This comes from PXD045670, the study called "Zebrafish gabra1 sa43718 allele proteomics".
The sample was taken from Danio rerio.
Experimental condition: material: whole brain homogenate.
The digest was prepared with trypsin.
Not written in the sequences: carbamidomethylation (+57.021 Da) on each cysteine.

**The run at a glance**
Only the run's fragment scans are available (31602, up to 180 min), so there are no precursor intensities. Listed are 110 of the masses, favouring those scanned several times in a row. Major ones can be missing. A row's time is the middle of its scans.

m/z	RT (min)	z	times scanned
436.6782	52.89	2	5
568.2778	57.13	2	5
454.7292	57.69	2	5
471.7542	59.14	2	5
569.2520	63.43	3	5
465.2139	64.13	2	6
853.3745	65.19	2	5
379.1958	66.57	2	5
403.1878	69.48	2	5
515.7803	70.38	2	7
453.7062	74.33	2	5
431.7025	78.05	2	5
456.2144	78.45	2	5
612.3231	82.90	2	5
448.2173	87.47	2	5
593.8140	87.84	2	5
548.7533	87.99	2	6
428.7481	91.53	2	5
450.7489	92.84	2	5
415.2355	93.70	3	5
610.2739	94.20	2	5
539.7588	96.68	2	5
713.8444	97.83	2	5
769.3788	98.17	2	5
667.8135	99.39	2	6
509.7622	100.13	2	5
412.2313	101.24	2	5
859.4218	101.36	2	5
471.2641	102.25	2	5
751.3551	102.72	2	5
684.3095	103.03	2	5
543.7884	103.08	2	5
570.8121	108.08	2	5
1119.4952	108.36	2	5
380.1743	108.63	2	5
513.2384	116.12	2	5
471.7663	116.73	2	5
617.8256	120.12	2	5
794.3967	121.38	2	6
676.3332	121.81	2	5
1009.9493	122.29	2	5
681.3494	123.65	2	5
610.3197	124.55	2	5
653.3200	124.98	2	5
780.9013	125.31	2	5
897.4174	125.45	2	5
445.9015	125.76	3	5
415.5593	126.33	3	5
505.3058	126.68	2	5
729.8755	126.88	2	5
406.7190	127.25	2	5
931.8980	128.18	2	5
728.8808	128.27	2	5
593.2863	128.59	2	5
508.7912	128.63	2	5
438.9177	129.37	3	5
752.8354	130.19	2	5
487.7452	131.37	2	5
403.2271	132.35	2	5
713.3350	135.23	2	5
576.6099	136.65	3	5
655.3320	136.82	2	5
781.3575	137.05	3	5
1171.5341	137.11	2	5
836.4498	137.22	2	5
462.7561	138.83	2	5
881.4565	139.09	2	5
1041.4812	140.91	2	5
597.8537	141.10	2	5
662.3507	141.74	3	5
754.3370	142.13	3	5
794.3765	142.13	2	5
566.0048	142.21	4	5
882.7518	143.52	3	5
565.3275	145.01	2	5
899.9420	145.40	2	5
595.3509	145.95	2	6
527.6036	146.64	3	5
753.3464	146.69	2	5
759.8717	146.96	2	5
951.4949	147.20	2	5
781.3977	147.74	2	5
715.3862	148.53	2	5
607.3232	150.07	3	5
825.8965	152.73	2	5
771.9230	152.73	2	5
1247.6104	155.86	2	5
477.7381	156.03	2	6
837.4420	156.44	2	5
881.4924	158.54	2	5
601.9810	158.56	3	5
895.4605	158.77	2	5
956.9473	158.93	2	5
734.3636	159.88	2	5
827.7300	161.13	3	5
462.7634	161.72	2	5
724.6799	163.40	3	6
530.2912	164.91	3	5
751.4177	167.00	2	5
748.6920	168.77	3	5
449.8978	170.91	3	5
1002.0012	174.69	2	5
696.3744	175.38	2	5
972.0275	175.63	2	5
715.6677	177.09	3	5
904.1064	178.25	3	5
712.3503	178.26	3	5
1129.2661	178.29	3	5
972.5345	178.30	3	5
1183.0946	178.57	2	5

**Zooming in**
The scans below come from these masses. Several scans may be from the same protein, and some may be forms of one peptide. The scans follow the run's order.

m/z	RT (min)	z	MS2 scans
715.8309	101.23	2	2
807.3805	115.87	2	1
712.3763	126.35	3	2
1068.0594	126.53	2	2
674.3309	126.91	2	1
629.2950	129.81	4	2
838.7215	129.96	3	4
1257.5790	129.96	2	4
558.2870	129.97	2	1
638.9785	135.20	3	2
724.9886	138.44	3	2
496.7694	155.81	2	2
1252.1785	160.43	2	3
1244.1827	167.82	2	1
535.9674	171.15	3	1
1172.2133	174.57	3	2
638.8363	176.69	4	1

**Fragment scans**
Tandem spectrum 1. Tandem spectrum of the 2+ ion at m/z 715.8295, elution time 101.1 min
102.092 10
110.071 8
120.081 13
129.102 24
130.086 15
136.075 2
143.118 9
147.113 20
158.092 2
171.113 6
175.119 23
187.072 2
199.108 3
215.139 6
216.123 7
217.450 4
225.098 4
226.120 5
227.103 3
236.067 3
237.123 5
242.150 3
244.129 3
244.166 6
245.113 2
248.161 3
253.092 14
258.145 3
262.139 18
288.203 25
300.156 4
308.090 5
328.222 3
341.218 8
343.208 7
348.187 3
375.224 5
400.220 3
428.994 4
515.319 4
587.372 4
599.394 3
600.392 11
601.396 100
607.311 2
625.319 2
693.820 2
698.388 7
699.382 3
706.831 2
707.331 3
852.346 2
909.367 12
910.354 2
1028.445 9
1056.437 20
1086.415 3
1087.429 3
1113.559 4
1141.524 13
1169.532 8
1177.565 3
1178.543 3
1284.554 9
Proposed peptide: TYDRDNSGFIDK
Match probability: 0.90
Next best: none close
Source protein: Programmed cell death protein 6 (pdcd6, Q7T3D5)
Peak assignments: [(147.113, "y1+"), (262.139, "y2+"), (375.224, "y3+"), (852.346, "b7+"), (909.367, "b8+"), (1056.437, "b9+"), (1284.554, "b11+"), (129.102, "y1-H2O+"), (130.086, "y1-NH3+"), (244.129, "y2-H2O+"), (245.113, "y2-NH3+"), (237.123, "a2+"), (1028.445, "a9+"), (706.831, "precursor-H2O++"), (120.081, "Imm-F"), (136.075, "Imm-Y"), (707.331, "precursor-H2O++ isotope")]

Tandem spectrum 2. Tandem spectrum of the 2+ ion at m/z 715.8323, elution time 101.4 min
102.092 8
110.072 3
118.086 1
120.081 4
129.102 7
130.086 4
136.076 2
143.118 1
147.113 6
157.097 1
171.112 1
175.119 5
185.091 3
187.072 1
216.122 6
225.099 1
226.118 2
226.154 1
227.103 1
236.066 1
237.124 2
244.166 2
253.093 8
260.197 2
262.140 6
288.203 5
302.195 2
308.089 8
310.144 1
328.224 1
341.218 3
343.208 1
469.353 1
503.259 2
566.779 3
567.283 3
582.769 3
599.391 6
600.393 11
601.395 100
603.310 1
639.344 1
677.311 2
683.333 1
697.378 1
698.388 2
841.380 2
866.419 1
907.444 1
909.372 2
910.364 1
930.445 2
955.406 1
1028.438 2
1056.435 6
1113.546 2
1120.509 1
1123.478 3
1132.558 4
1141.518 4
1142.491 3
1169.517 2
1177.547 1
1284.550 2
Same precursor as scan 1 and at about the same time. The peaks in common include that scan's b8+, b9+, b11+, y1+ and y2+.
Proposed peptide: TYDRDNSGFIDK
Match probability: 0.90
Next best: none close
Source protein: Programmed cell death protein 6 (pdcd6, Q7T3D5)
Peak assignments: [(147.113, "y1+"), (262.140, "y2+"), (909.372, "b8+"), (1056.435, "b9+"), (1169.517, "b10+"), (1284.550, "b11+"), (129.102, "y1-H2O+"), (130.086, "y1-NH3+"), (237.124, "a2+"), (1028.438, "a9+"), (120.081, "Imm-F"), (136.076, "Imm-Y")]

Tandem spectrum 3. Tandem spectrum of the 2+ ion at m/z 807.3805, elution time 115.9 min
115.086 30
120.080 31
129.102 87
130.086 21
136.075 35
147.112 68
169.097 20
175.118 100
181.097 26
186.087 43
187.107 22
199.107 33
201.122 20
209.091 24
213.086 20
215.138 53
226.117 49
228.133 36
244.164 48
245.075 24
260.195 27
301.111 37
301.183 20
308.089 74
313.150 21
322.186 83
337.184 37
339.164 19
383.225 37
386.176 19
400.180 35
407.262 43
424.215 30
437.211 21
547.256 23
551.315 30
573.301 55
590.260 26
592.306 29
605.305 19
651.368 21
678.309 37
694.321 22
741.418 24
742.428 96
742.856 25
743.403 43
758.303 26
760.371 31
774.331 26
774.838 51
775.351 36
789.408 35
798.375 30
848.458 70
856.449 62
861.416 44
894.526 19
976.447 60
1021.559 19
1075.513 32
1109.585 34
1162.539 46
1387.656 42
Proposed peptide: EPPQSVDTGLHYDR
Match probability: 0.99
Next best: none close
Source protein: Nucleobindin-2a isoform X1 (nucb2a, A0AC58FXX9)
Peak assignments: [(175.118, "y1+"), (590.260, "y4+"), (760.371, "y6+"), (861.416, "y7+"), (976.447, "y8+"), (1075.513, "y9+"), (1162.539, "y10+"), (1387.656, "y12+"), (742.856, "y13++"), (209.091, "b2-H2O+"), (199.107, "a2+"), (798.375, "precursor-H2O++"), (313.150, "int PQS"), (136.075, "Imm-Y")]

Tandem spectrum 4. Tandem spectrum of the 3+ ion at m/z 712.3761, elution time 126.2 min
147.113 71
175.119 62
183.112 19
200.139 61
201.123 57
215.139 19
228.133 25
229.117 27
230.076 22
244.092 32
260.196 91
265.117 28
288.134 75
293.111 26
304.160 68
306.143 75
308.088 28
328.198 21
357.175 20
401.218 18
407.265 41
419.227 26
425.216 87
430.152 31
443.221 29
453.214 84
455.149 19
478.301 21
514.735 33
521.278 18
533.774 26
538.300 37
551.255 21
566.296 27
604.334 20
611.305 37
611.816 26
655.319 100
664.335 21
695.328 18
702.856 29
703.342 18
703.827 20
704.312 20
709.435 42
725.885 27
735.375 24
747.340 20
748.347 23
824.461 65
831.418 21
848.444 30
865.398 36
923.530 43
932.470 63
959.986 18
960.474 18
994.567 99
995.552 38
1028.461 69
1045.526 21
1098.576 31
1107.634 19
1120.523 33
Proposed peptide: AKQDIEGGNDIAVDHQALLK
Match probability: 0.99
Next best: none close
Source protein: Nucleobindin-2a isoform X1 (nucb2a, A0AC58FXX9)
Peak assignments: [(147.113, "y1+"), (260.196, "y2+"), (709.435, "y6+"), (824.461, "y7+"), (923.530, "y8+"), (994.567, "y9+"), (725.885, "y14++"), (200.139, "b2+"), (328.198, "b3+"), (443.221, "b4+"), (1028.461, "b10+"), (514.735, "b10++"), (959.986, "y18-NH3++"), (183.112, "b2-NH3+"), (425.216, "b4-H2O+"), (538.300, "b5-H2O+"), (244.092, "int EGG"), (357.175, "int QDI")]

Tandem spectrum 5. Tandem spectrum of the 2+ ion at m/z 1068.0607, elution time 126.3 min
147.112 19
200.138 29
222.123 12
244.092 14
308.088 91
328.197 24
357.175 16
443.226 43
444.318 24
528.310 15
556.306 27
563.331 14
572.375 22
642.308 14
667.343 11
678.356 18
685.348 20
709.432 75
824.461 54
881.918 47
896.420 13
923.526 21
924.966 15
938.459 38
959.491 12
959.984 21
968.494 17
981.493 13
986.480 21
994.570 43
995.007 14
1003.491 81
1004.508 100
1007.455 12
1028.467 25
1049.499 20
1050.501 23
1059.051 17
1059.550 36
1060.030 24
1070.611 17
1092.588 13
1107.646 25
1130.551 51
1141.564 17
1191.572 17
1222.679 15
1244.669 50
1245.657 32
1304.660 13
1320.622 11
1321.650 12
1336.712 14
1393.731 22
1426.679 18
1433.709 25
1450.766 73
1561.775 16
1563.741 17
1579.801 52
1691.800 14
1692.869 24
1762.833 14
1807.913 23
Same neutral mass as scan 4, in a different charge state and at about the same time. The peaks in common include that scan's b3+, b4+, b10+, y1+, y6+, y7+, y8+ and y9+.
Proposed peptide: AKQDIEGGNDIAVDHQALLK
Match probability: 0.99
Next best: none close
Source protein: Nucleobindin-2a isoform X1 (nucb2a, A0AC58FXX9)
Peak assignments: [(147.112, "y1+"), (444.318, "y4+"), (572.375, "y5+"), (709.432, "y6+"), (824.461, "y7+"), (923.526, "y8+"), (994.570, "y9+"), (1107.646, "y10+"), (1222.679, "y11+"), (1336.712, "y12+"), (1393.731, "y13+"), (1450.766, "y14+"), (1579.801, "y15+"), (1692.869, "y16+"), (1807.913, "y17+"), (968.494, "y18++"), (200.138, "b2+"), (328.197, "b3+"), (443.226, "b4+"), (556.306, "b5+"), (685.348, "b6+"), (1028.467, "b10+"), (1141.564, "b11+"), (1426.679, "b14+"), (1563.741, "b15+"), (1691.800, "b16+"), (1762.833, "b17+"), (881.918, "b17++"), (938.459, "b18++"), (995.007, "b19++"), (1561.775, "y15-H2O+"), (959.491, "y18-H2O++"), (959.984, "y18-NH3++"), (667.343, "b6-H2O+"), (896.420, "b9-NH3+"), (986.480, "b19-NH3++"), (528.310, "a5+"), (1059.051, "precursor-H2O++"), (1059.550, "precursor-NH3++"), (244.092, "int QD"), (357.175, "int QDI")]

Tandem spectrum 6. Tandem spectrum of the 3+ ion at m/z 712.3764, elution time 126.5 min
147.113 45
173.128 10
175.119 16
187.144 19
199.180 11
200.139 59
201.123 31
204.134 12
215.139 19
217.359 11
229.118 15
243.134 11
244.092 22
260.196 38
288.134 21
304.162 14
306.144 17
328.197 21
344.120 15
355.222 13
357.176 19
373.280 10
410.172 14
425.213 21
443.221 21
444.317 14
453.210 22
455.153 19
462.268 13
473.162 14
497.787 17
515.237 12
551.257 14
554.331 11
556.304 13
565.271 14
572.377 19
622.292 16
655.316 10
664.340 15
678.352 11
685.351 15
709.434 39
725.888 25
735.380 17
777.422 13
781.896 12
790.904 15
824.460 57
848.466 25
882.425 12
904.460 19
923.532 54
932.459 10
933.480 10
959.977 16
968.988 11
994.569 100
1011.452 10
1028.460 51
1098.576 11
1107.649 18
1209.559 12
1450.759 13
Same neutral mass as scan 5, in a different charge state and at about the same time. Recurring here: scan 5's y4+, y5+, y6+, y7+, y8+, y9+, y10+ and y14+.
Proposed peptide: AKQDIEGGNDIAVDHQALLK
Match probability: 0.99
Next best: none close
Source protein: Nucleobindin-2a isoform X1 (nucb2a, A0AC58FXX9)
Peak assignments: [(147.113, "y1+"), (260.196, "y2+"), (373.280, "y3+"), (187.144, "y3++"), (444.317, "y4+"), (572.377, "y5+"), (709.434, "y6+"), (355.222, "y6++"), (824.460, "y7+"), (923.532, "y8+"), (462.268, "y8++"), (994.569, "y9+"), (497.787, "y9++"), (1107.649, "y10+"), (554.331, "y10++"), (1450.759, "y14+"), (725.888, "y14++"), (904.460, "y17++"), (200.139, "b2+"), (328.197, "b3+"), (443.221, "b4+"), (556.304, "b5+"), (685.351, "b6+"), (1028.460, "b10+"), (781.896, "y15-NH3++"), (959.977, "y18-NH3++"), (425.213, "b4-H2O+"), (201.123, "int DI-CO"), (215.139, "int IE-CO"), (229.118, "int DI"), (243.134, "int IE"), (244.092, "int QD"), (344.120, "int GGND"), (357.176, "int QDI")]

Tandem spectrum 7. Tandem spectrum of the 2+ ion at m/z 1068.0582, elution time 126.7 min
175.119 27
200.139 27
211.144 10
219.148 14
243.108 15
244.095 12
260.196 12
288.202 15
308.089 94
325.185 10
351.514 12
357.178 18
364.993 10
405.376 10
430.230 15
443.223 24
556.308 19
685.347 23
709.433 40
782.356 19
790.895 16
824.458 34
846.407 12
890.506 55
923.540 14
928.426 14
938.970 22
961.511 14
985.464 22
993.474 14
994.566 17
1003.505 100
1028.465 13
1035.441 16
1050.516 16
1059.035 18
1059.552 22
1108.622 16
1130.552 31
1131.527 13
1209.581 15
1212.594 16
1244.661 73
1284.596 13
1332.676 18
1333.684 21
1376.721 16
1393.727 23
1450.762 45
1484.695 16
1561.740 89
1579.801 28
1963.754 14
The same neutral mass as scan 4, in a different charge state. Recurring here: scan 4's b2+, b4+, b10+, y2+, y6+, y7+, y8+ and y9+.
Proposed peptide: AKQDIEGGNDIAVDHQALLK
Match probability: 0.99
Next best: none close
Source protein: Nucleobindin-2a isoform X1 (nucb2a, A0AC58FXX9)
Peak assignments: [(260.196, "y2+"), (709.433, "y6+"), (824.458, "y7+"), (923.540, "y8+"), (994.566, "y9+"), (1393.727, "y13+"), (1450.762, "y14+"), (1579.801, "y15+"), (200.139, "b2+"), (443.223, "b4+"), (556.308, "b5+"), (685.347, "b6+"), (1028.465, "b10+"), (1212.594, "b12+"), (846.407, "b16++"), (1376.721, "y13-NH3+"), (782.356, "b8-NH3+"), (1059.035, "precursor-H2O++"), (1059.552, "precursor-NH3++"), (244.095, "int EGG"), (357.178, "int QDI")]

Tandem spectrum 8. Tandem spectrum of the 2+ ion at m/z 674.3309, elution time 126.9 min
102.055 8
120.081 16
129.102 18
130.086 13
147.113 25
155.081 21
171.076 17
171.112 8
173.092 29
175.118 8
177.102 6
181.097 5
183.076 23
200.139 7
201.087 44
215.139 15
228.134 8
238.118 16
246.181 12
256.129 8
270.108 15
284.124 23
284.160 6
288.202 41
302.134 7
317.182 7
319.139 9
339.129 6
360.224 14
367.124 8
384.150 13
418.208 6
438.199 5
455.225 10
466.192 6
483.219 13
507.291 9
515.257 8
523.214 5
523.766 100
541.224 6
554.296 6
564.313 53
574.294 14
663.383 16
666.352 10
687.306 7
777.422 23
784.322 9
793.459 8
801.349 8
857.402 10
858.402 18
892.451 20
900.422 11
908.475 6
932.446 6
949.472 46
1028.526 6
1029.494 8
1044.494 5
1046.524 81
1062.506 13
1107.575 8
Proposed peptide: EATPGDNVGFNVK
Match probability: 0.99
Next best: none close
Source protein: Elongation factor 1-alpha (eef1a, Q92005)
Peak assignments: [(147.113, "y1+"), (246.181, "y2+"), (360.224, "y3+"), (507.291, "y4+"), (564.313, "y5+"), (663.383, "y6+"), (777.422, "y7+"), (892.451, "y8+"), (949.472, "y9+"), (1046.524, "y10+"), (523.766, "y10++"), (574.294, "y11++"), (201.087, "b2+"), (302.134, "b3+"), (129.102, "y1-H2O+"), (130.086, "y1-NH3+"), (932.446, "y9-NH3+"), (1029.494, "y10-NH3+"), (515.257, "y10-NH3++"), (183.076, "b2-H2O+"), (284.124, "b3-H2O+"), (438.199, "b5-H2O+"), (102.055, "a1+"), (173.092, "a2+"), (155.081, "int PG"), (238.118, "int TPG-H2O"), (256.129, "int TPG"), (270.108, "int PGD"), (319.139, "int GFN"), (384.150, "int PGDN"), (418.208, "int NVGF"), (483.219, "int PGDNV"), (120.081, "Imm-F")]

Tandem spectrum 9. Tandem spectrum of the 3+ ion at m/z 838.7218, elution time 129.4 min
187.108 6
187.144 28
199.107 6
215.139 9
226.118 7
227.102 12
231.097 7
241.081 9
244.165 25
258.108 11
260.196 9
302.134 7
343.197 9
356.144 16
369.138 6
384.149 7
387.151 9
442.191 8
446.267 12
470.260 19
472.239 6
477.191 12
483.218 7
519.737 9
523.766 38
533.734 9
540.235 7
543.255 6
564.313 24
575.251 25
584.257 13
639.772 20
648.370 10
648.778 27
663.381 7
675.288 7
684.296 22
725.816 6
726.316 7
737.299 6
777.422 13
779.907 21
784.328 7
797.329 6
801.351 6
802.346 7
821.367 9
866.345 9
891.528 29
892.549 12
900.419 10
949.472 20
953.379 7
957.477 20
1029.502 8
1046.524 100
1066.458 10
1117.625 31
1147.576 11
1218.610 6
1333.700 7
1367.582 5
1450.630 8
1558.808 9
Compared with scan 8, this peptide measures about 1166.50 Da heavier. Recurring here: that scan's y5+, y6+, y7+, y9+, y10+ and y10++. Shifted by that mass: that scan's b2+ to 1367.582 (b12+ here).
Proposed peptide: SVEM[Oxidation]HHESLTEATPGDNVGFNVK
Match probability: 0.99
Next best: none close
Source protein: Elongation factor 1-alpha (eef1a, Q92005)
Peak assignments: [(564.313, "y5+"), (663.381, "y6+"), (777.422, "y7+"), (949.472, "y9+"), (1046.524, "y10+"), (523.766, "y10++"), (1147.576, "y11+"), (1218.610, "y12+"), (187.108, "b2+"), (737.299, "b6+"), (866.345, "b7+"), (953.379, "b8+"), (477.191, "b8++"), (1066.458, "b9+"), (533.734, "b9++"), (584.257, "b10++"), (648.778, "b11++"), (1367.582, "b12+"), (684.296, "b12++"), (343.197, "y3-NH3+"), (1029.502, "y10-NH3+"), (802.346, "b7-CH4SO+"), (575.251, "b10-H2O++"), (639.772, "b11-H2O++"), (675.288, "b12-H2O++"), (1450.630, "b13-H2O+"), (725.816, "b13-H2O++"), (199.107, "int TP"), (231.097, "int TE"), (302.134, "int TEA"), (384.149, "int PGDN"), (483.218, "int PGDNV"), (726.316, "b13-H2O++ isotope")]
Probably mixed in: TLQEEPEEPQSEPEPPKVPEPK (3+), giving b2+ 215.139, y2+ 244.165, y4+ 470.260, b4+ 472.239, y8+ 891.528, y10+ 1117.625, y12+ 1333.700, y14+ 1558.808

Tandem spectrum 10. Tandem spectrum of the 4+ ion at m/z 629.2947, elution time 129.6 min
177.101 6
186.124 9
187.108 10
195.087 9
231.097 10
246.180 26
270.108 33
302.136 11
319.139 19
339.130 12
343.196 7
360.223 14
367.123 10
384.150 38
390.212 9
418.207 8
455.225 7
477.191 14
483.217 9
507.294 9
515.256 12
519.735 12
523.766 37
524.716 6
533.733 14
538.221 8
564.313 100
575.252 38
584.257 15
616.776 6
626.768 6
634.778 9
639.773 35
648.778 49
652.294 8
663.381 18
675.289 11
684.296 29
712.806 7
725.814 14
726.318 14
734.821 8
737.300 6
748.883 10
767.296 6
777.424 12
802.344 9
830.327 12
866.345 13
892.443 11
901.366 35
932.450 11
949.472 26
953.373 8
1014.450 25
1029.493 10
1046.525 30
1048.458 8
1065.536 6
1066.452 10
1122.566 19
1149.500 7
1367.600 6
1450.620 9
The same neutral mass as scan 9, at another charge and at about the same time. Recurring here: scan 9's b11++, b12++, y5+, y6+, y7+, y9+, y10+ and y10++.
Proposed peptide: SVEM[Oxidation]HHESLTEATPGDNVGFNVK
Match probability: 0.99
Next best: none close
Source protein: Elongation factor 1-alpha (eef1a, Q92005)
Peak assignments: [(246.180, "y2+"), (360.223, "y3+"), (507.294, "y4+"), (564.313, "y5+"), (663.381, "y6+"), (777.424, "y7+"), (892.443, "y8+"), (949.472, "y9+"), (1046.525, "y10+"), (523.766, "y10++"), (187.108, "b2+"), (737.300, "b6+"), (866.345, "b7+"), (953.373, "b8+"), (477.191, "b8++"), (1066.452, "b9+"), (533.733, "b9++"), (584.257, "b10++"), (648.778, "b11++"), (684.296, "b12++"), (734.821, "b13++"), (343.196, "y3-NH3+"), (932.450, "y9-NH3+"), (1029.493, "y10-NH3+"), (515.256, "y10-NH3++"), (802.344, "b7-CH4SO+"), (1048.458, "b9-H2O+"), (1149.500, "b10-H2O+"), (575.252, "b10-H2O++"), (639.773, "b11-H2O++"), (675.289, "b12-H2O++"), (1450.620, "b13-H2O+"), (725.814, "b13-H2O++"), (231.097, "int TE"), (270.108, "int PGD"), (302.136, "int TEA"), (319.139, "int GFN"), (384.150, "int PGDN"), (418.207, "int NVGF"), (483.217, "int PGDNV"), (726.318, "b13-H2O++ isotope")]

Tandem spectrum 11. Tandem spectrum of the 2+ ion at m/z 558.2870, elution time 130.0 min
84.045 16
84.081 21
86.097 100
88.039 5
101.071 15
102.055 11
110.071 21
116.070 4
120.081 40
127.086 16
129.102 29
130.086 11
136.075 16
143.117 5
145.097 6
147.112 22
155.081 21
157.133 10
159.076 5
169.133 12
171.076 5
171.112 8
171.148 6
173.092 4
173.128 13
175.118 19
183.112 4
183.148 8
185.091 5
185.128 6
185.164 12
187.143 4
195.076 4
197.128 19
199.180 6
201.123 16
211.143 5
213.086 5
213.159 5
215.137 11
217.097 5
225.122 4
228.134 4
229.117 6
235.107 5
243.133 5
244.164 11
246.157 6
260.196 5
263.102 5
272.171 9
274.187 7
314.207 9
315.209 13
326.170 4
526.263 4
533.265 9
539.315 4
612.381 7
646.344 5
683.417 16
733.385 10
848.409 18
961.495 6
Proposed peptide: GPIDSITGEAR
Match probability: 0.99
Next best: none close
Source protein: Plexin-A4 (plxna4, Q6BEA0)
Peak assignments: [(175.118, "y1+"), (246.157, "y2+"), (533.265, "y5+"), (646.344, "y6+"), (733.385, "y7+"), (848.409, "y8+"), (961.495, "y9+"), (155.081, "b2+"), (127.086, "a2+"), (326.170, "int PID"), (84.045, "Imm-E-H2O"), (86.097, "Imm-L/I"), (88.039, "Imm-D"), (102.055, "Imm-E")]

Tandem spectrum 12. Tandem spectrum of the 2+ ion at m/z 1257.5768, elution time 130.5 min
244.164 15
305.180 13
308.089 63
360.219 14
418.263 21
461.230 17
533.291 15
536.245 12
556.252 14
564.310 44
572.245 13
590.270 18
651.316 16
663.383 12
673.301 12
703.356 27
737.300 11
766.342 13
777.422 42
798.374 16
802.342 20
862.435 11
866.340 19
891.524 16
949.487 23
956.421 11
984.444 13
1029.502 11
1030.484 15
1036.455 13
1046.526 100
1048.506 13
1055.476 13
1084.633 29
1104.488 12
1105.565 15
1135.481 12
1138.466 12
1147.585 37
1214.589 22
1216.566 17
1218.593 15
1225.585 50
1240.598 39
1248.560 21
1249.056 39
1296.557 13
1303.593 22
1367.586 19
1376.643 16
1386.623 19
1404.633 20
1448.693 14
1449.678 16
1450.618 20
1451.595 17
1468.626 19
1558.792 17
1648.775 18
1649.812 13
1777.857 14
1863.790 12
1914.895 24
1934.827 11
Same neutral mass as scan 9, at another charge. Shared peaks include scan 9's b12+, y5+, y6+, y7+, y9+, y10+, y11+ and y12+.
Proposed peptide: SVEM[Oxidation]HHESLTEATPGDNVGFNVK
Match probability: 0.99
Next best: none close
Source protein: Elongation factor 1-alpha (eef1a, Q92005)
Peak assignments: [(360.219, "y3+"), (564.310, "y5+"), (663.383, "y6+"), (777.422, "y7+"), (949.487, "y9+"), (1046.526, "y10+"), (1147.585, "y11+"), (1218.593, "y12+"), (1448.693, "y14+"), (1777.857, "y17+"), (1914.895, "y18+"), (737.300, "b6+"), (866.340, "b7+"), (1296.557, "b11+"), (1367.586, "b12+"), (1468.626, "b13+"), (1029.502, "y10-NH3+"), (536.245, "b5-CH4SO+"), (673.301, "b6-CH4SO+"), (802.342, "b7-CH4SO+"), (1303.593, "b12-CH4SO+"), (1404.633, "b13-CH4SO+"), (1450.618, "b13-H2O+"), (1225.585, "precursor-CH4SO++"), (1248.560, "precursor-H2O++"), (1249.056, "precursor-NH3++")]

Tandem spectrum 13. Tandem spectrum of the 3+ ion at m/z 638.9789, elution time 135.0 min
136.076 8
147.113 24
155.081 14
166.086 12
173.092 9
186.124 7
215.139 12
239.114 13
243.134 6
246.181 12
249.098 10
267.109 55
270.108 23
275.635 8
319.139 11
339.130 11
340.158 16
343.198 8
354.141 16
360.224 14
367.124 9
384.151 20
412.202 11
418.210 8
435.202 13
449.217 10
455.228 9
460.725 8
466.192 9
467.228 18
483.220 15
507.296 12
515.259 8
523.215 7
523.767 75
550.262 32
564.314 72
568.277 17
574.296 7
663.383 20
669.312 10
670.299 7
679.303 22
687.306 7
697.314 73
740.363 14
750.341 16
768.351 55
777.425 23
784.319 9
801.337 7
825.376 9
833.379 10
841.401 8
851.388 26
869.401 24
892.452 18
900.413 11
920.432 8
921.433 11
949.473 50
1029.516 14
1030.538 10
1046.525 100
Against scan 8, the neutral mass is about 567.27 Da heavier. Shared peaks include scan 8's y5+, y6+, y7+, y8+, y9+, y10+, y10++ and y11++. Shifted by that mass: that scan's b2+ to 768.351 (b7+ here), b3+ to 869.401 (b8+ here).
Proposed peptide: HESLTEATPGDNVGFNVK
Match probability: 0.99
Next best: none close
Source protein: Elongation factor 1-alpha (eef1a, Q92005)
Peak assignments: [(147.113, "y1+"), (246.181, "y2+"), (360.224, "y3+"), (507.296, "y4+"), (564.314, "y5+"), (663.383, "y6+"), (777.425, "y7+"), (892.452, "y8+"), (949.473, "y9+"), (1046.525, "y10+"), (523.767, "y10++"), (574.296, "y11++"), (267.109, "b2+"), (354.141, "b3+"), (467.228, "b4+"), (568.277, "b5+"), (697.314, "b6+"), (768.351, "b7+"), (869.401, "b8+"), (435.202, "b8++"), (343.198, "y3-NH3+"), (515.259, "y10-NH3++"), (249.098, "b2-H2O+"), (449.217, "b4-H2O+"), (550.262, "b5-H2O+"), (275.635, "b5-H2O++"), (679.303, "b6-H2O+"), (340.158, "b6-H2O++"), (750.341, "b7-H2O+"), (851.388, "b8-H2O+"), (239.114, "a2+"), (740.363, "a7+"), (841.401, "a8+"), (155.081, "int PG"), (173.092, "int AT"), (215.139, "int LT"), (270.108, "int PGD"), (319.139, "int GFN"), (384.151, "int PGDN"), (418.210, "int NVGF"), (483.220, "int PGDNV")]

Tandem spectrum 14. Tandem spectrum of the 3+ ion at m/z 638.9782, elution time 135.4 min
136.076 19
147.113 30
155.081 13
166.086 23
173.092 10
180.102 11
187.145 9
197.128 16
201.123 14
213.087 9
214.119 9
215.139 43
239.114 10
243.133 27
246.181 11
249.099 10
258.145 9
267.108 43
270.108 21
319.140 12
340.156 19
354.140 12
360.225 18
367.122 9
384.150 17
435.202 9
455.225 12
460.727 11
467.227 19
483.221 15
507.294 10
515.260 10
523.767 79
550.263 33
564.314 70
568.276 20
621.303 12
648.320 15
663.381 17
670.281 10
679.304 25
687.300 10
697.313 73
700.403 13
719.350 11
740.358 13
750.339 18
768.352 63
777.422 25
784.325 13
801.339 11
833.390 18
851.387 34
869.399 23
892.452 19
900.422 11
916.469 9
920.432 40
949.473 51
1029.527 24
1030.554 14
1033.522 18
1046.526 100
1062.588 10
Same precursor as scan 13 and at about the same time. Shared peaks include that scan's y4+, y5+, y6+, y7+, y8+, y9+, y10+ and y10++.
Proposed peptide: HESLTEATPGDNVGFNVK
Match probability: 0.99
Next best: none close
Source protein: Elongation factor 1-alpha (eef1a, Q92005)
Peak assignments: [(147.113, "y1+"), (246.181, "y2+"), (360.225, "y3+"), (507.294, "y4+"), (564.314, "y5+"), (663.381, "y6+"), (777.422, "y7+"), (892.452, "y8+"), (949.473, "y9+"), (1046.526, "y10+"), (523.767, "y10++"), (267.108, "b2+"), (354.140, "b3+"), (467.227, "b4+"), (568.276, "b5+"), (697.313, "b6+"), (768.352, "b7+"), (869.399, "b8+"), (435.202, "b8++"), (249.099, "b2-H2O+"), (550.263, "b5-H2O+"), (679.304, "b6-H2O+"), (340.156, "b6-H2O++"), (750.339, "b7-H2O+"), (851.387, "b8-H2O+"), (239.114, "a2+"), (740.358, "a7+"), (155.081, "int PG"), (173.092, "int AT"), (187.145, "int LT-CO"), (197.128, "int LT-H2O"), (201.123, "int SL"), (214.119, "int NV"), (215.139, "int LT"), (270.108, "int PGD"), (319.140, "int GFN"), (384.150, "int PGDN"), (483.221, "int PGDNV")]

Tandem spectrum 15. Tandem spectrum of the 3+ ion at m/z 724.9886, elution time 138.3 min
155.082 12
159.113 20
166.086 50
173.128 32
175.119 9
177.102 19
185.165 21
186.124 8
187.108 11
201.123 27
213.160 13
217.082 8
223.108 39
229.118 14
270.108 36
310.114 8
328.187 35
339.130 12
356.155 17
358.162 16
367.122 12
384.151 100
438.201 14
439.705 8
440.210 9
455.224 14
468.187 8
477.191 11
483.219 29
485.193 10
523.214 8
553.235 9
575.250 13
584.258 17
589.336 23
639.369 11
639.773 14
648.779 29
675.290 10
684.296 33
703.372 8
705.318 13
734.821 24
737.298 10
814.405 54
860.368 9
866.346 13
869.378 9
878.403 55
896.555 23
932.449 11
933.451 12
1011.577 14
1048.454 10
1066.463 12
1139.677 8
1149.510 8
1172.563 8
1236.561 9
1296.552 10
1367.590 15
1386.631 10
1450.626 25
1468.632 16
Against scan 12, the neutral mass is about 341.20 Da lighter. Shared peaks include scan 12's b6+, b7+, b11+, b12+ and b13+. Shifted by that mass: that scan's y10+ to 705.318 (y7+ here).
Proposed peptide: SVEM[Oxidation]HHESLTEATPGDNVGF
Match probability: 0.98
Next best: none close
Source protein: Elongation factor 1-alpha (eef1a, Q92005)
Peak assignments: [(166.086, "y1+"), (223.108, "y2+"), (705.318, "y7+"), (187.108, "b2+"), (737.298, "b6+"), (866.346, "b7+"), (477.191, "b8++"), (1066.463, "b9+"), (584.258, "b10++"), (1296.552, "b11+"), (648.779, "b11++"), (1367.590, "b12+"), (684.296, "b12++"), (1468.632, "b13+"), (734.821, "b13++"), (869.378, "b16++"), (468.187, "b8-H2O++"), (1048.454, "b9-H2O+"), (575.250, "b10-H2O++"), (639.773, "b11-H2O++"), (675.290, "b12-H2O++"), (1450.626, "b13-H2O+"), (159.113, "a2+"), (270.108, "int PGD"), (384.151, "int PGDN"), (483.219, "int PGDNV")]

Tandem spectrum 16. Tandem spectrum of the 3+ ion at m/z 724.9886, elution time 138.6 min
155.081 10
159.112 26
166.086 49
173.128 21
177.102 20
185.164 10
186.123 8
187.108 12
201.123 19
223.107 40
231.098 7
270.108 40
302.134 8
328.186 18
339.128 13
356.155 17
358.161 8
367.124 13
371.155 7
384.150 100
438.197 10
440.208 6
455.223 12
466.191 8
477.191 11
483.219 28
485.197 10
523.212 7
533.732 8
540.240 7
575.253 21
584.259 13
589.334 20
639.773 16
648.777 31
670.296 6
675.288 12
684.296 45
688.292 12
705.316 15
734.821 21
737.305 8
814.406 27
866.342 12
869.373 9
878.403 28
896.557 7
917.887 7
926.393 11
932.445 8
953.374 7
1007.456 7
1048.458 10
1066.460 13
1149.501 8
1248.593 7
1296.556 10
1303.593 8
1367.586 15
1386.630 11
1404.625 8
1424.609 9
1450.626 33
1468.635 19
The same precursor as scan 15 and at about the same time. The peaks in common include that scan's b12+, b12++, b13+, b13++, b16++, y1+, y2+ and y7+.
Proposed peptide: SVEM[Oxidation]HHESLTEATPGDNVGF
Match probability: 0.98
Next best: none close
Source protein: Elongation factor 1-alpha (eef1a, Q92005)
Peak assignments: [(166.086, "y1+"), (223.107, "y2+"), (705.316, "y7+"), (187.108, "b2+"), (737.305, "b6+"), (866.342, "b7+"), (953.374, "b8+"), (477.191, "b8++"), (1066.460, "b9+"), (533.732, "b9++"), (584.259, "b10++"), (1296.556, "b11+"), (648.777, "b11++"), (1367.586, "b12+"), (684.296, "b12++"), (1468.635, "b13+"), (734.821, "b13++"), (869.373, "b16++"), (926.393, "b17++"), (688.292, "y7-NH3+"), (1048.458, "b9-H2O+"), (1149.501, "b10-H2O+"), (575.253, "b10-H2O++"), (639.773, "b11-H2O++"), (1303.593, "b12-CH4SO+"), (675.288, "b12-H2O++"), (1450.626, "b13-H2O+"), (917.887, "b17-NH3++"), (159.112, "a2+"), (155.081, "int PG"), (173.128, "int SL-CO"), (201.123, "int SL"), (231.098, "int TE"), (270.108, "int PGD"), (302.134, "int TEA"), (371.155, "int TPGD"), (384.150, "int PGDN"), (483.219, "int PGDNV"), (540.240, "int PGDNVG")]

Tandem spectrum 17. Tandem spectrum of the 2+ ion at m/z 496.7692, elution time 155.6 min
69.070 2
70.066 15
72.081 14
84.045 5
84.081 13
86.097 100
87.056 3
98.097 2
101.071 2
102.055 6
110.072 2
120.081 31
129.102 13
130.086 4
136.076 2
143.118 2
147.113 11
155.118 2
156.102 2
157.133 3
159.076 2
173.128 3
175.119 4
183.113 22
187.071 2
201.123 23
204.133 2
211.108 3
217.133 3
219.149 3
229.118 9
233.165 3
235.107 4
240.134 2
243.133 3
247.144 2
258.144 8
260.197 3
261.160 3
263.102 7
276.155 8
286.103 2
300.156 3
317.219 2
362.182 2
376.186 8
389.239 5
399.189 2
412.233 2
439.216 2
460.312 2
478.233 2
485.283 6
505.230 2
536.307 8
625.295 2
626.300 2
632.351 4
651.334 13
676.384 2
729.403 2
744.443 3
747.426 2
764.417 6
Proposed peptide: EVIDFLEK
Match probability: 0.99
Next best: none close
Source protein: Nucleobindin-2a isoform X1 (nucb2a, A0AC58FXX9)
Peak assignments: [(147.113, "y1+"), (276.155, "y2+"), (389.239, "y3+"), (536.307, "y4+"), (651.334, "y5+"), (764.417, "y6+"), (229.118, "b2+"), (129.102, "y1-H2O+"), (130.086, "y1-NH3+"), (258.144, "y2-H2O+"), (211.108, "b2-H2O+"), (439.216, "b4-H2O+"), (102.055, "a1+"), (201.123, "a2+"), (233.165, "int FL-CO"), (235.107, "int DF-CO"), (243.133, "int LE"), (261.160, "int FL"), (263.102, "int DF"), (376.186, "int IDF"), (505.230, "int DFLE"), (72.081, "Imm-V"), (84.045, "Imm-E-H2O"), (84.081, "Imm-K-NH3"), (86.097, "Imm-L/I"), (120.081, "Imm-F")]
Probably mixed in: KYDAFLASESLIK (3+), giving y2+ 260.197, y4+ 460.312, b5+ 625.295, y6+ 676.384, y7+ 747.426

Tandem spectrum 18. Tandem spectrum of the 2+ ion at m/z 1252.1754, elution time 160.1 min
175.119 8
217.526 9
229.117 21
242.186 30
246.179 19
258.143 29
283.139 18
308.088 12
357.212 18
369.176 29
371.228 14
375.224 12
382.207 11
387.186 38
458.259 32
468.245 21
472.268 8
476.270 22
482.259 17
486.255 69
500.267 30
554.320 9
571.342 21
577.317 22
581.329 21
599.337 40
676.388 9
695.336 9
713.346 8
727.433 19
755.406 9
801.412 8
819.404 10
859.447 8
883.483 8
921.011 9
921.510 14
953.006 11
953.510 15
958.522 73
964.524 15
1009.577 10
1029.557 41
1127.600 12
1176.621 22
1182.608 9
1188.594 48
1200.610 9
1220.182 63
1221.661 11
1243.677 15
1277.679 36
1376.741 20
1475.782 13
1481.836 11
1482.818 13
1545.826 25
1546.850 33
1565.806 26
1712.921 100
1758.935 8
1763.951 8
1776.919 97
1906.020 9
Proposed peptide: VETGVLKPGM[Oxidation]VVTFAPANVTTEVK
Match probability: 0.99
Next best: none close
Source protein: Elongation factor 1-alpha (eef1a, Q92005)
Peak assignments: [(246.179, "y2+"), (375.224, "y3+"), (476.270, "y4+"), (577.317, "y5+"), (676.388, "y6+"), (958.522, "y9+"), (1029.557, "y10+"), (1176.621, "y11+"), (1277.679, "y12+"), (1376.741, "y13+"), (1776.919, "y17+"), (953.006, "y18++"), (229.117, "b2+"), (387.186, "b4+"), (486.255, "b5+"), (599.337, "b6+"), (727.433, "b7+"), (1127.600, "b11+"), (1545.826, "b15+"), (357.212, "y3-H2O+"), (458.259, "y4-H2O+"), (1712.921, "y17-CH4SO+"), (921.011, "y18-CH4SO++"), (369.176, "b4-H2O+"), (468.245, "b5-H2O+"), (581.329, "b6-H2O+"), (1481.836, "b15-CH4SO+"), (571.342, "a6+"), (1220.182, "precursor-CH4SO++"), (1243.677, "precursor-NH3++"), (242.186, "int LK"), (258.143, "int TGV"), (283.139, "int PAN"), (371.228, "int TGVL"), (382.207, "int PANV"), (921.510, "y18-CH4SO++ isotope"), (953.510, "y18++ isotope")]

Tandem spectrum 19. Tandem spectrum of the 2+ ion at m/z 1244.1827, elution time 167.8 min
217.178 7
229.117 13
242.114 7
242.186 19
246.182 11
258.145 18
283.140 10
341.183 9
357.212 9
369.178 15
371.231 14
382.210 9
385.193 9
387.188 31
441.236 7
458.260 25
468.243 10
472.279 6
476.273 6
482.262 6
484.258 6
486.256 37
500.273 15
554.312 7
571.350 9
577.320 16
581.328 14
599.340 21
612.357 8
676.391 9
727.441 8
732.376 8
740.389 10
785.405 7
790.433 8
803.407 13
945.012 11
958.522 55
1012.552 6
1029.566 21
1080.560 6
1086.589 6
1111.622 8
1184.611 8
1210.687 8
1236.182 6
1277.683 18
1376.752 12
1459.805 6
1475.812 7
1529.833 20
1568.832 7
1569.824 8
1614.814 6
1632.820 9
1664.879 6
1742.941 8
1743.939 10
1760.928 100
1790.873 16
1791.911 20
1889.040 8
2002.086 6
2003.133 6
Relative to scan 18, this peptide measures about 15.99 Da lighter. The peaks in common include scan 18's y2+, y4+, y5+, y6+, y9+, y10+, y12+ and y13+. Shifted by that mass, divided by the ion's charge: scan 18's b11+ to 1111.622, b15+ to 1529.833, y17+ to 1760.928, y18++ to 945.012.
Proposed peptide: VETGVLKPGMVVTFAPANVTTEVK
Match probability: 0.99
Next best: none close
Source protein: Elongation factor 1-alpha (eef1a, Q92005)
Peak assignments: [(246.182, "y2+"), (476.273, "y4+"), (577.320, "y5+"), (676.391, "y6+"), (790.433, "y7+"), (958.522, "y9+"), (1029.566, "y10+"), (1277.683, "y12+"), (1376.752, "y13+"), (1475.812, "y14+"), (1760.928, "y17+"), (1889.040, "y18+"), (945.012, "y18++"), (2002.086, "y19+"), (229.117, "b2+"), (387.188, "b4+"), (486.256, "b5+"), (599.340, "b6+"), (727.441, "b7+"), (1012.552, "b10+"), (1111.622, "b11+"), (1210.687, "b12+"), (1529.833, "b15+"), (357.212, "y3-H2O+"), (458.260, "y4-H2O+"), (369.178, "b4-H2O+"), (468.243, "b5-H2O+"), (581.328, "b6-H2O+"), (571.350, "a6+"), (242.186, "int LK"), (258.145, "int TGV"), (283.140, "int PAN"), (371.231, "int TGVL"), (382.210, "int PANV"), (385.193, "int PGMV"), (484.258, "int PGMVV")]

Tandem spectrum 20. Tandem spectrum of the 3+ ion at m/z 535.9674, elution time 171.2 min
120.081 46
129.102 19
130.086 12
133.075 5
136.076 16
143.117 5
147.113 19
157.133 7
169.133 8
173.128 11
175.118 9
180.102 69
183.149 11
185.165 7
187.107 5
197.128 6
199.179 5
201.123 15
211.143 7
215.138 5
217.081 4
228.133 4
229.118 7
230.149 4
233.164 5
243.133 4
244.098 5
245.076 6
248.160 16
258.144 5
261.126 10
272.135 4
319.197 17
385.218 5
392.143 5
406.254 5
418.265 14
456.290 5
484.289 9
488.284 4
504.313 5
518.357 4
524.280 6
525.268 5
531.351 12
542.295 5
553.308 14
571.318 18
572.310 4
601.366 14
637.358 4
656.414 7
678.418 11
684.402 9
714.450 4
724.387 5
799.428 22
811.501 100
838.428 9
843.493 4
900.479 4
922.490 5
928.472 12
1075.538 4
Proposed peptide: DRLVSLDEFLVATK
Match probability: 0.99
Next best: none close
Source protein: Nucleobindin-2a isoform X1 (nucb2a, A0AC58FXX9)
Peak assignments: [(147.113, "y1+"), (248.160, "y2+"), (319.197, "y3+"), (418.265, "y4+"), (531.351, "y5+"), (678.418, "y6+"), (922.490, "y8+"), (272.135, "b2+"), (385.218, "b3+"), (484.289, "b4+"), (571.318, "b5+"), (684.402, "b6+"), (799.428, "b7+"), (928.472, "b8+"), (1075.538, "b9+"), (129.102, "y1-H2O+"), (130.086, "y1-NH3+"), (230.149, "y2-H2O+"), (201.123, "y4-NH3++"), (553.308, "b5-H2O+"), (456.290, "a4+"), (900.479, "a8+"), (392.143, "int DEF"), (120.081, "Imm-F")]

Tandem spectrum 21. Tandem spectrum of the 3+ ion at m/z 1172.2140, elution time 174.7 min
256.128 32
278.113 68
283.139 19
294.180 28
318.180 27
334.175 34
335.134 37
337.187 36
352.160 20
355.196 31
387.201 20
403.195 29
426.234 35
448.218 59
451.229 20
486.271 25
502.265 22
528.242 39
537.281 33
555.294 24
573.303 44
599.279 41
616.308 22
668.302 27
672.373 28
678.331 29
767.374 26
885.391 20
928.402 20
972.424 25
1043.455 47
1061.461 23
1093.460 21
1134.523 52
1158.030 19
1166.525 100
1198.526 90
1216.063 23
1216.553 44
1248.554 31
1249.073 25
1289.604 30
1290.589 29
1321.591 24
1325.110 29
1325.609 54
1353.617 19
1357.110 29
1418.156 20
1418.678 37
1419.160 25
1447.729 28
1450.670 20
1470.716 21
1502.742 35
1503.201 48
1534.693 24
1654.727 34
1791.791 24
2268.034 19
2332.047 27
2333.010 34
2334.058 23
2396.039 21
Proposed peptide: IGYNPASVAFVPISGWHGDNM[Oxidation]LEASSNM[Oxidation]GWFK
Match probability: 0.90
Next best: none close
Source protein: Elongation factor 1-alpha (eef1a, Q92005)
Peak assignments: [(294.180, "y2+"), (537.281, "y4+"), (885.391, "y7+"), (972.424, "y8+"), (1043.455, "y9+"), (1093.460, "y19++"), (2396.039, "y21+"), (1198.526, "y21++"), (1321.591, "y23++"), (1357.110, "y24++"), (334.175, "b3+"), (448.218, "b4+"), (616.308, "b6+"), (1061.461, "y19-CH4SO++"), (2332.047, "y21-CH4SO+"), (1325.110, "y24-CH4SO++"), (528.242, "b5-NH3+"), (599.279, "b6-NH3+"), (1166.525, "precursor-NH3+++"), (256.128, "int PAS"), (283.139, "int NPA"), (318.180, "int VAF"), (335.134, "int GYN"), (355.196, "int PASV"), (426.234, "int PASVA"), (573.303, "int PASVAF"), (678.331, "int PISGWH"), (1325.609, "y24-CH4SO++ isotope")]

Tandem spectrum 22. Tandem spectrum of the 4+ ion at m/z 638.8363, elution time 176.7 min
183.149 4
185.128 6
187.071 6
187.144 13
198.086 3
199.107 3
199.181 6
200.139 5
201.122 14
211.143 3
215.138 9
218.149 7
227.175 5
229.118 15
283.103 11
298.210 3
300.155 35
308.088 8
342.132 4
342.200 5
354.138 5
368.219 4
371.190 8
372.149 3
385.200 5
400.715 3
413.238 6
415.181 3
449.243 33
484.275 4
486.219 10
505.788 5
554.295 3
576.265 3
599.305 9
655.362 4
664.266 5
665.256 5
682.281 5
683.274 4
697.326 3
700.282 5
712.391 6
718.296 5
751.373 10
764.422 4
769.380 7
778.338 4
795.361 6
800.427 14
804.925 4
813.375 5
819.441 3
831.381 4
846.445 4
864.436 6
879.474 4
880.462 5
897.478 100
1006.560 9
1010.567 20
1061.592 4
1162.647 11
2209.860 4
Proposed peptide: EGNASGTTLLDALDAILPPSRPTDK
Match probability: 0.90
Next best: none close
Source protein: Elongation factor 1-alpha (eef1a, Q92005)
Peak assignments: [(800.427, "y7+"), (400.715, "y7++"), (897.478, "y8+"), (449.243, "y8++"), (1010.567, "y9+"), (505.788, "y9++"), (655.362, "y12++"), (804.925, "y15++"), (187.071, "b2+"), (372.149, "b4+"), (718.296, "b8+"), (831.381, "b9+"), (599.305, "y5-NH3+"), (879.474, "y8-H2O+"), (880.462, "y8-NH3+"), (283.103, "b3-H2O+"), (354.138, "b4-H2O+"), (700.282, "b8-H2O+"), (813.375, "b9-H2O+"), (183.149, "int LP-CO"), (185.128, "int AL"), (187.144, "int TL-CO"), (199.107, "int PT"), (199.181, "int LL-CO"), (201.122, "int LD-CO"), (211.143, "int LP"), (215.138, "int TL"), (227.175, "int LL"), (229.118, "int LD"), (298.210, "int AIL"), (300.155, "int LDA"), (342.200, "int LLD"), (371.190, "int ALDA"), (413.238, "int LLDA"), (415.181, "int DALD")]

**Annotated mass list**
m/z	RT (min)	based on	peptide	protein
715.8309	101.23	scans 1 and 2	TYDRDNSGFIDK	pdcd6
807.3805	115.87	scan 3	EPPQSVDTGLHYDR	nucb2a
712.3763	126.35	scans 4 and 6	AKQDIEGGNDIAVDHQALLK	nucb2a
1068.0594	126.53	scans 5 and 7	AKQDIEGGNDIAVDHQALLK	nucb2a
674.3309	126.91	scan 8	EATPGDNVGFNVK	eef1a
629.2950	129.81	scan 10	SVEM[Oxidation]HHESLTEATPGDNVGFNVK	eef1a
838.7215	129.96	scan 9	SVEM[Oxidation]HHESLTEATPGDNVGFNVK	eef1a
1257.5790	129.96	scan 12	SVEM[Oxidation]HHESLTEATPGDNVGFNVK	eef1a
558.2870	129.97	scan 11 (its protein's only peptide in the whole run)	GPIDSITGEAR	plxna4 (rests on one peptide)
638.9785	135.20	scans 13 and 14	HESLTEATPGDNVGFNVK	eef1a
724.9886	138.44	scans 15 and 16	SVEM[Oxidation]HHESLTEATPGDNVGF	eef1a
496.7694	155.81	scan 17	EVIDFLEK	nucb2a
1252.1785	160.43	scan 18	VETGVLKPGM[Oxidation]VVTFAPANVTTEVK	eef1a
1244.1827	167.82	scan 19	VETGVLKPGMVVTFAPANVTTEVK	eef1a
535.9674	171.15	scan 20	DRLVSLDEFLVATK	nucb2a
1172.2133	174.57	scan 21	IGYNPASVAFVPISGWHGDNM[Oxidation]LEASSNM[Oxidation]GWFK	eef1a
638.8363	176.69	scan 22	EGNASGTTLLDALDAILPPSRPTDK	eef1a

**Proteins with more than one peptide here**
- Scans 3, 4, 5, 6, 7, 17 and 20: 4 peptides of Nucleobindin-2a isoform X1 (nucb2a, A0AC58FXX9). These scans cover residues 42-55, 59-66, 119-138 and 312-325 of its 497 residues.
- Scans 8, 9, 10, 12, 13, 14, 15, 16, 18, 19, 21 and 22: 7 peptides of Elongation factor 1-alpha (eef1a, Q92005). These scans cover residues 181-212, 220-244 and 267-313 of its 462 residues.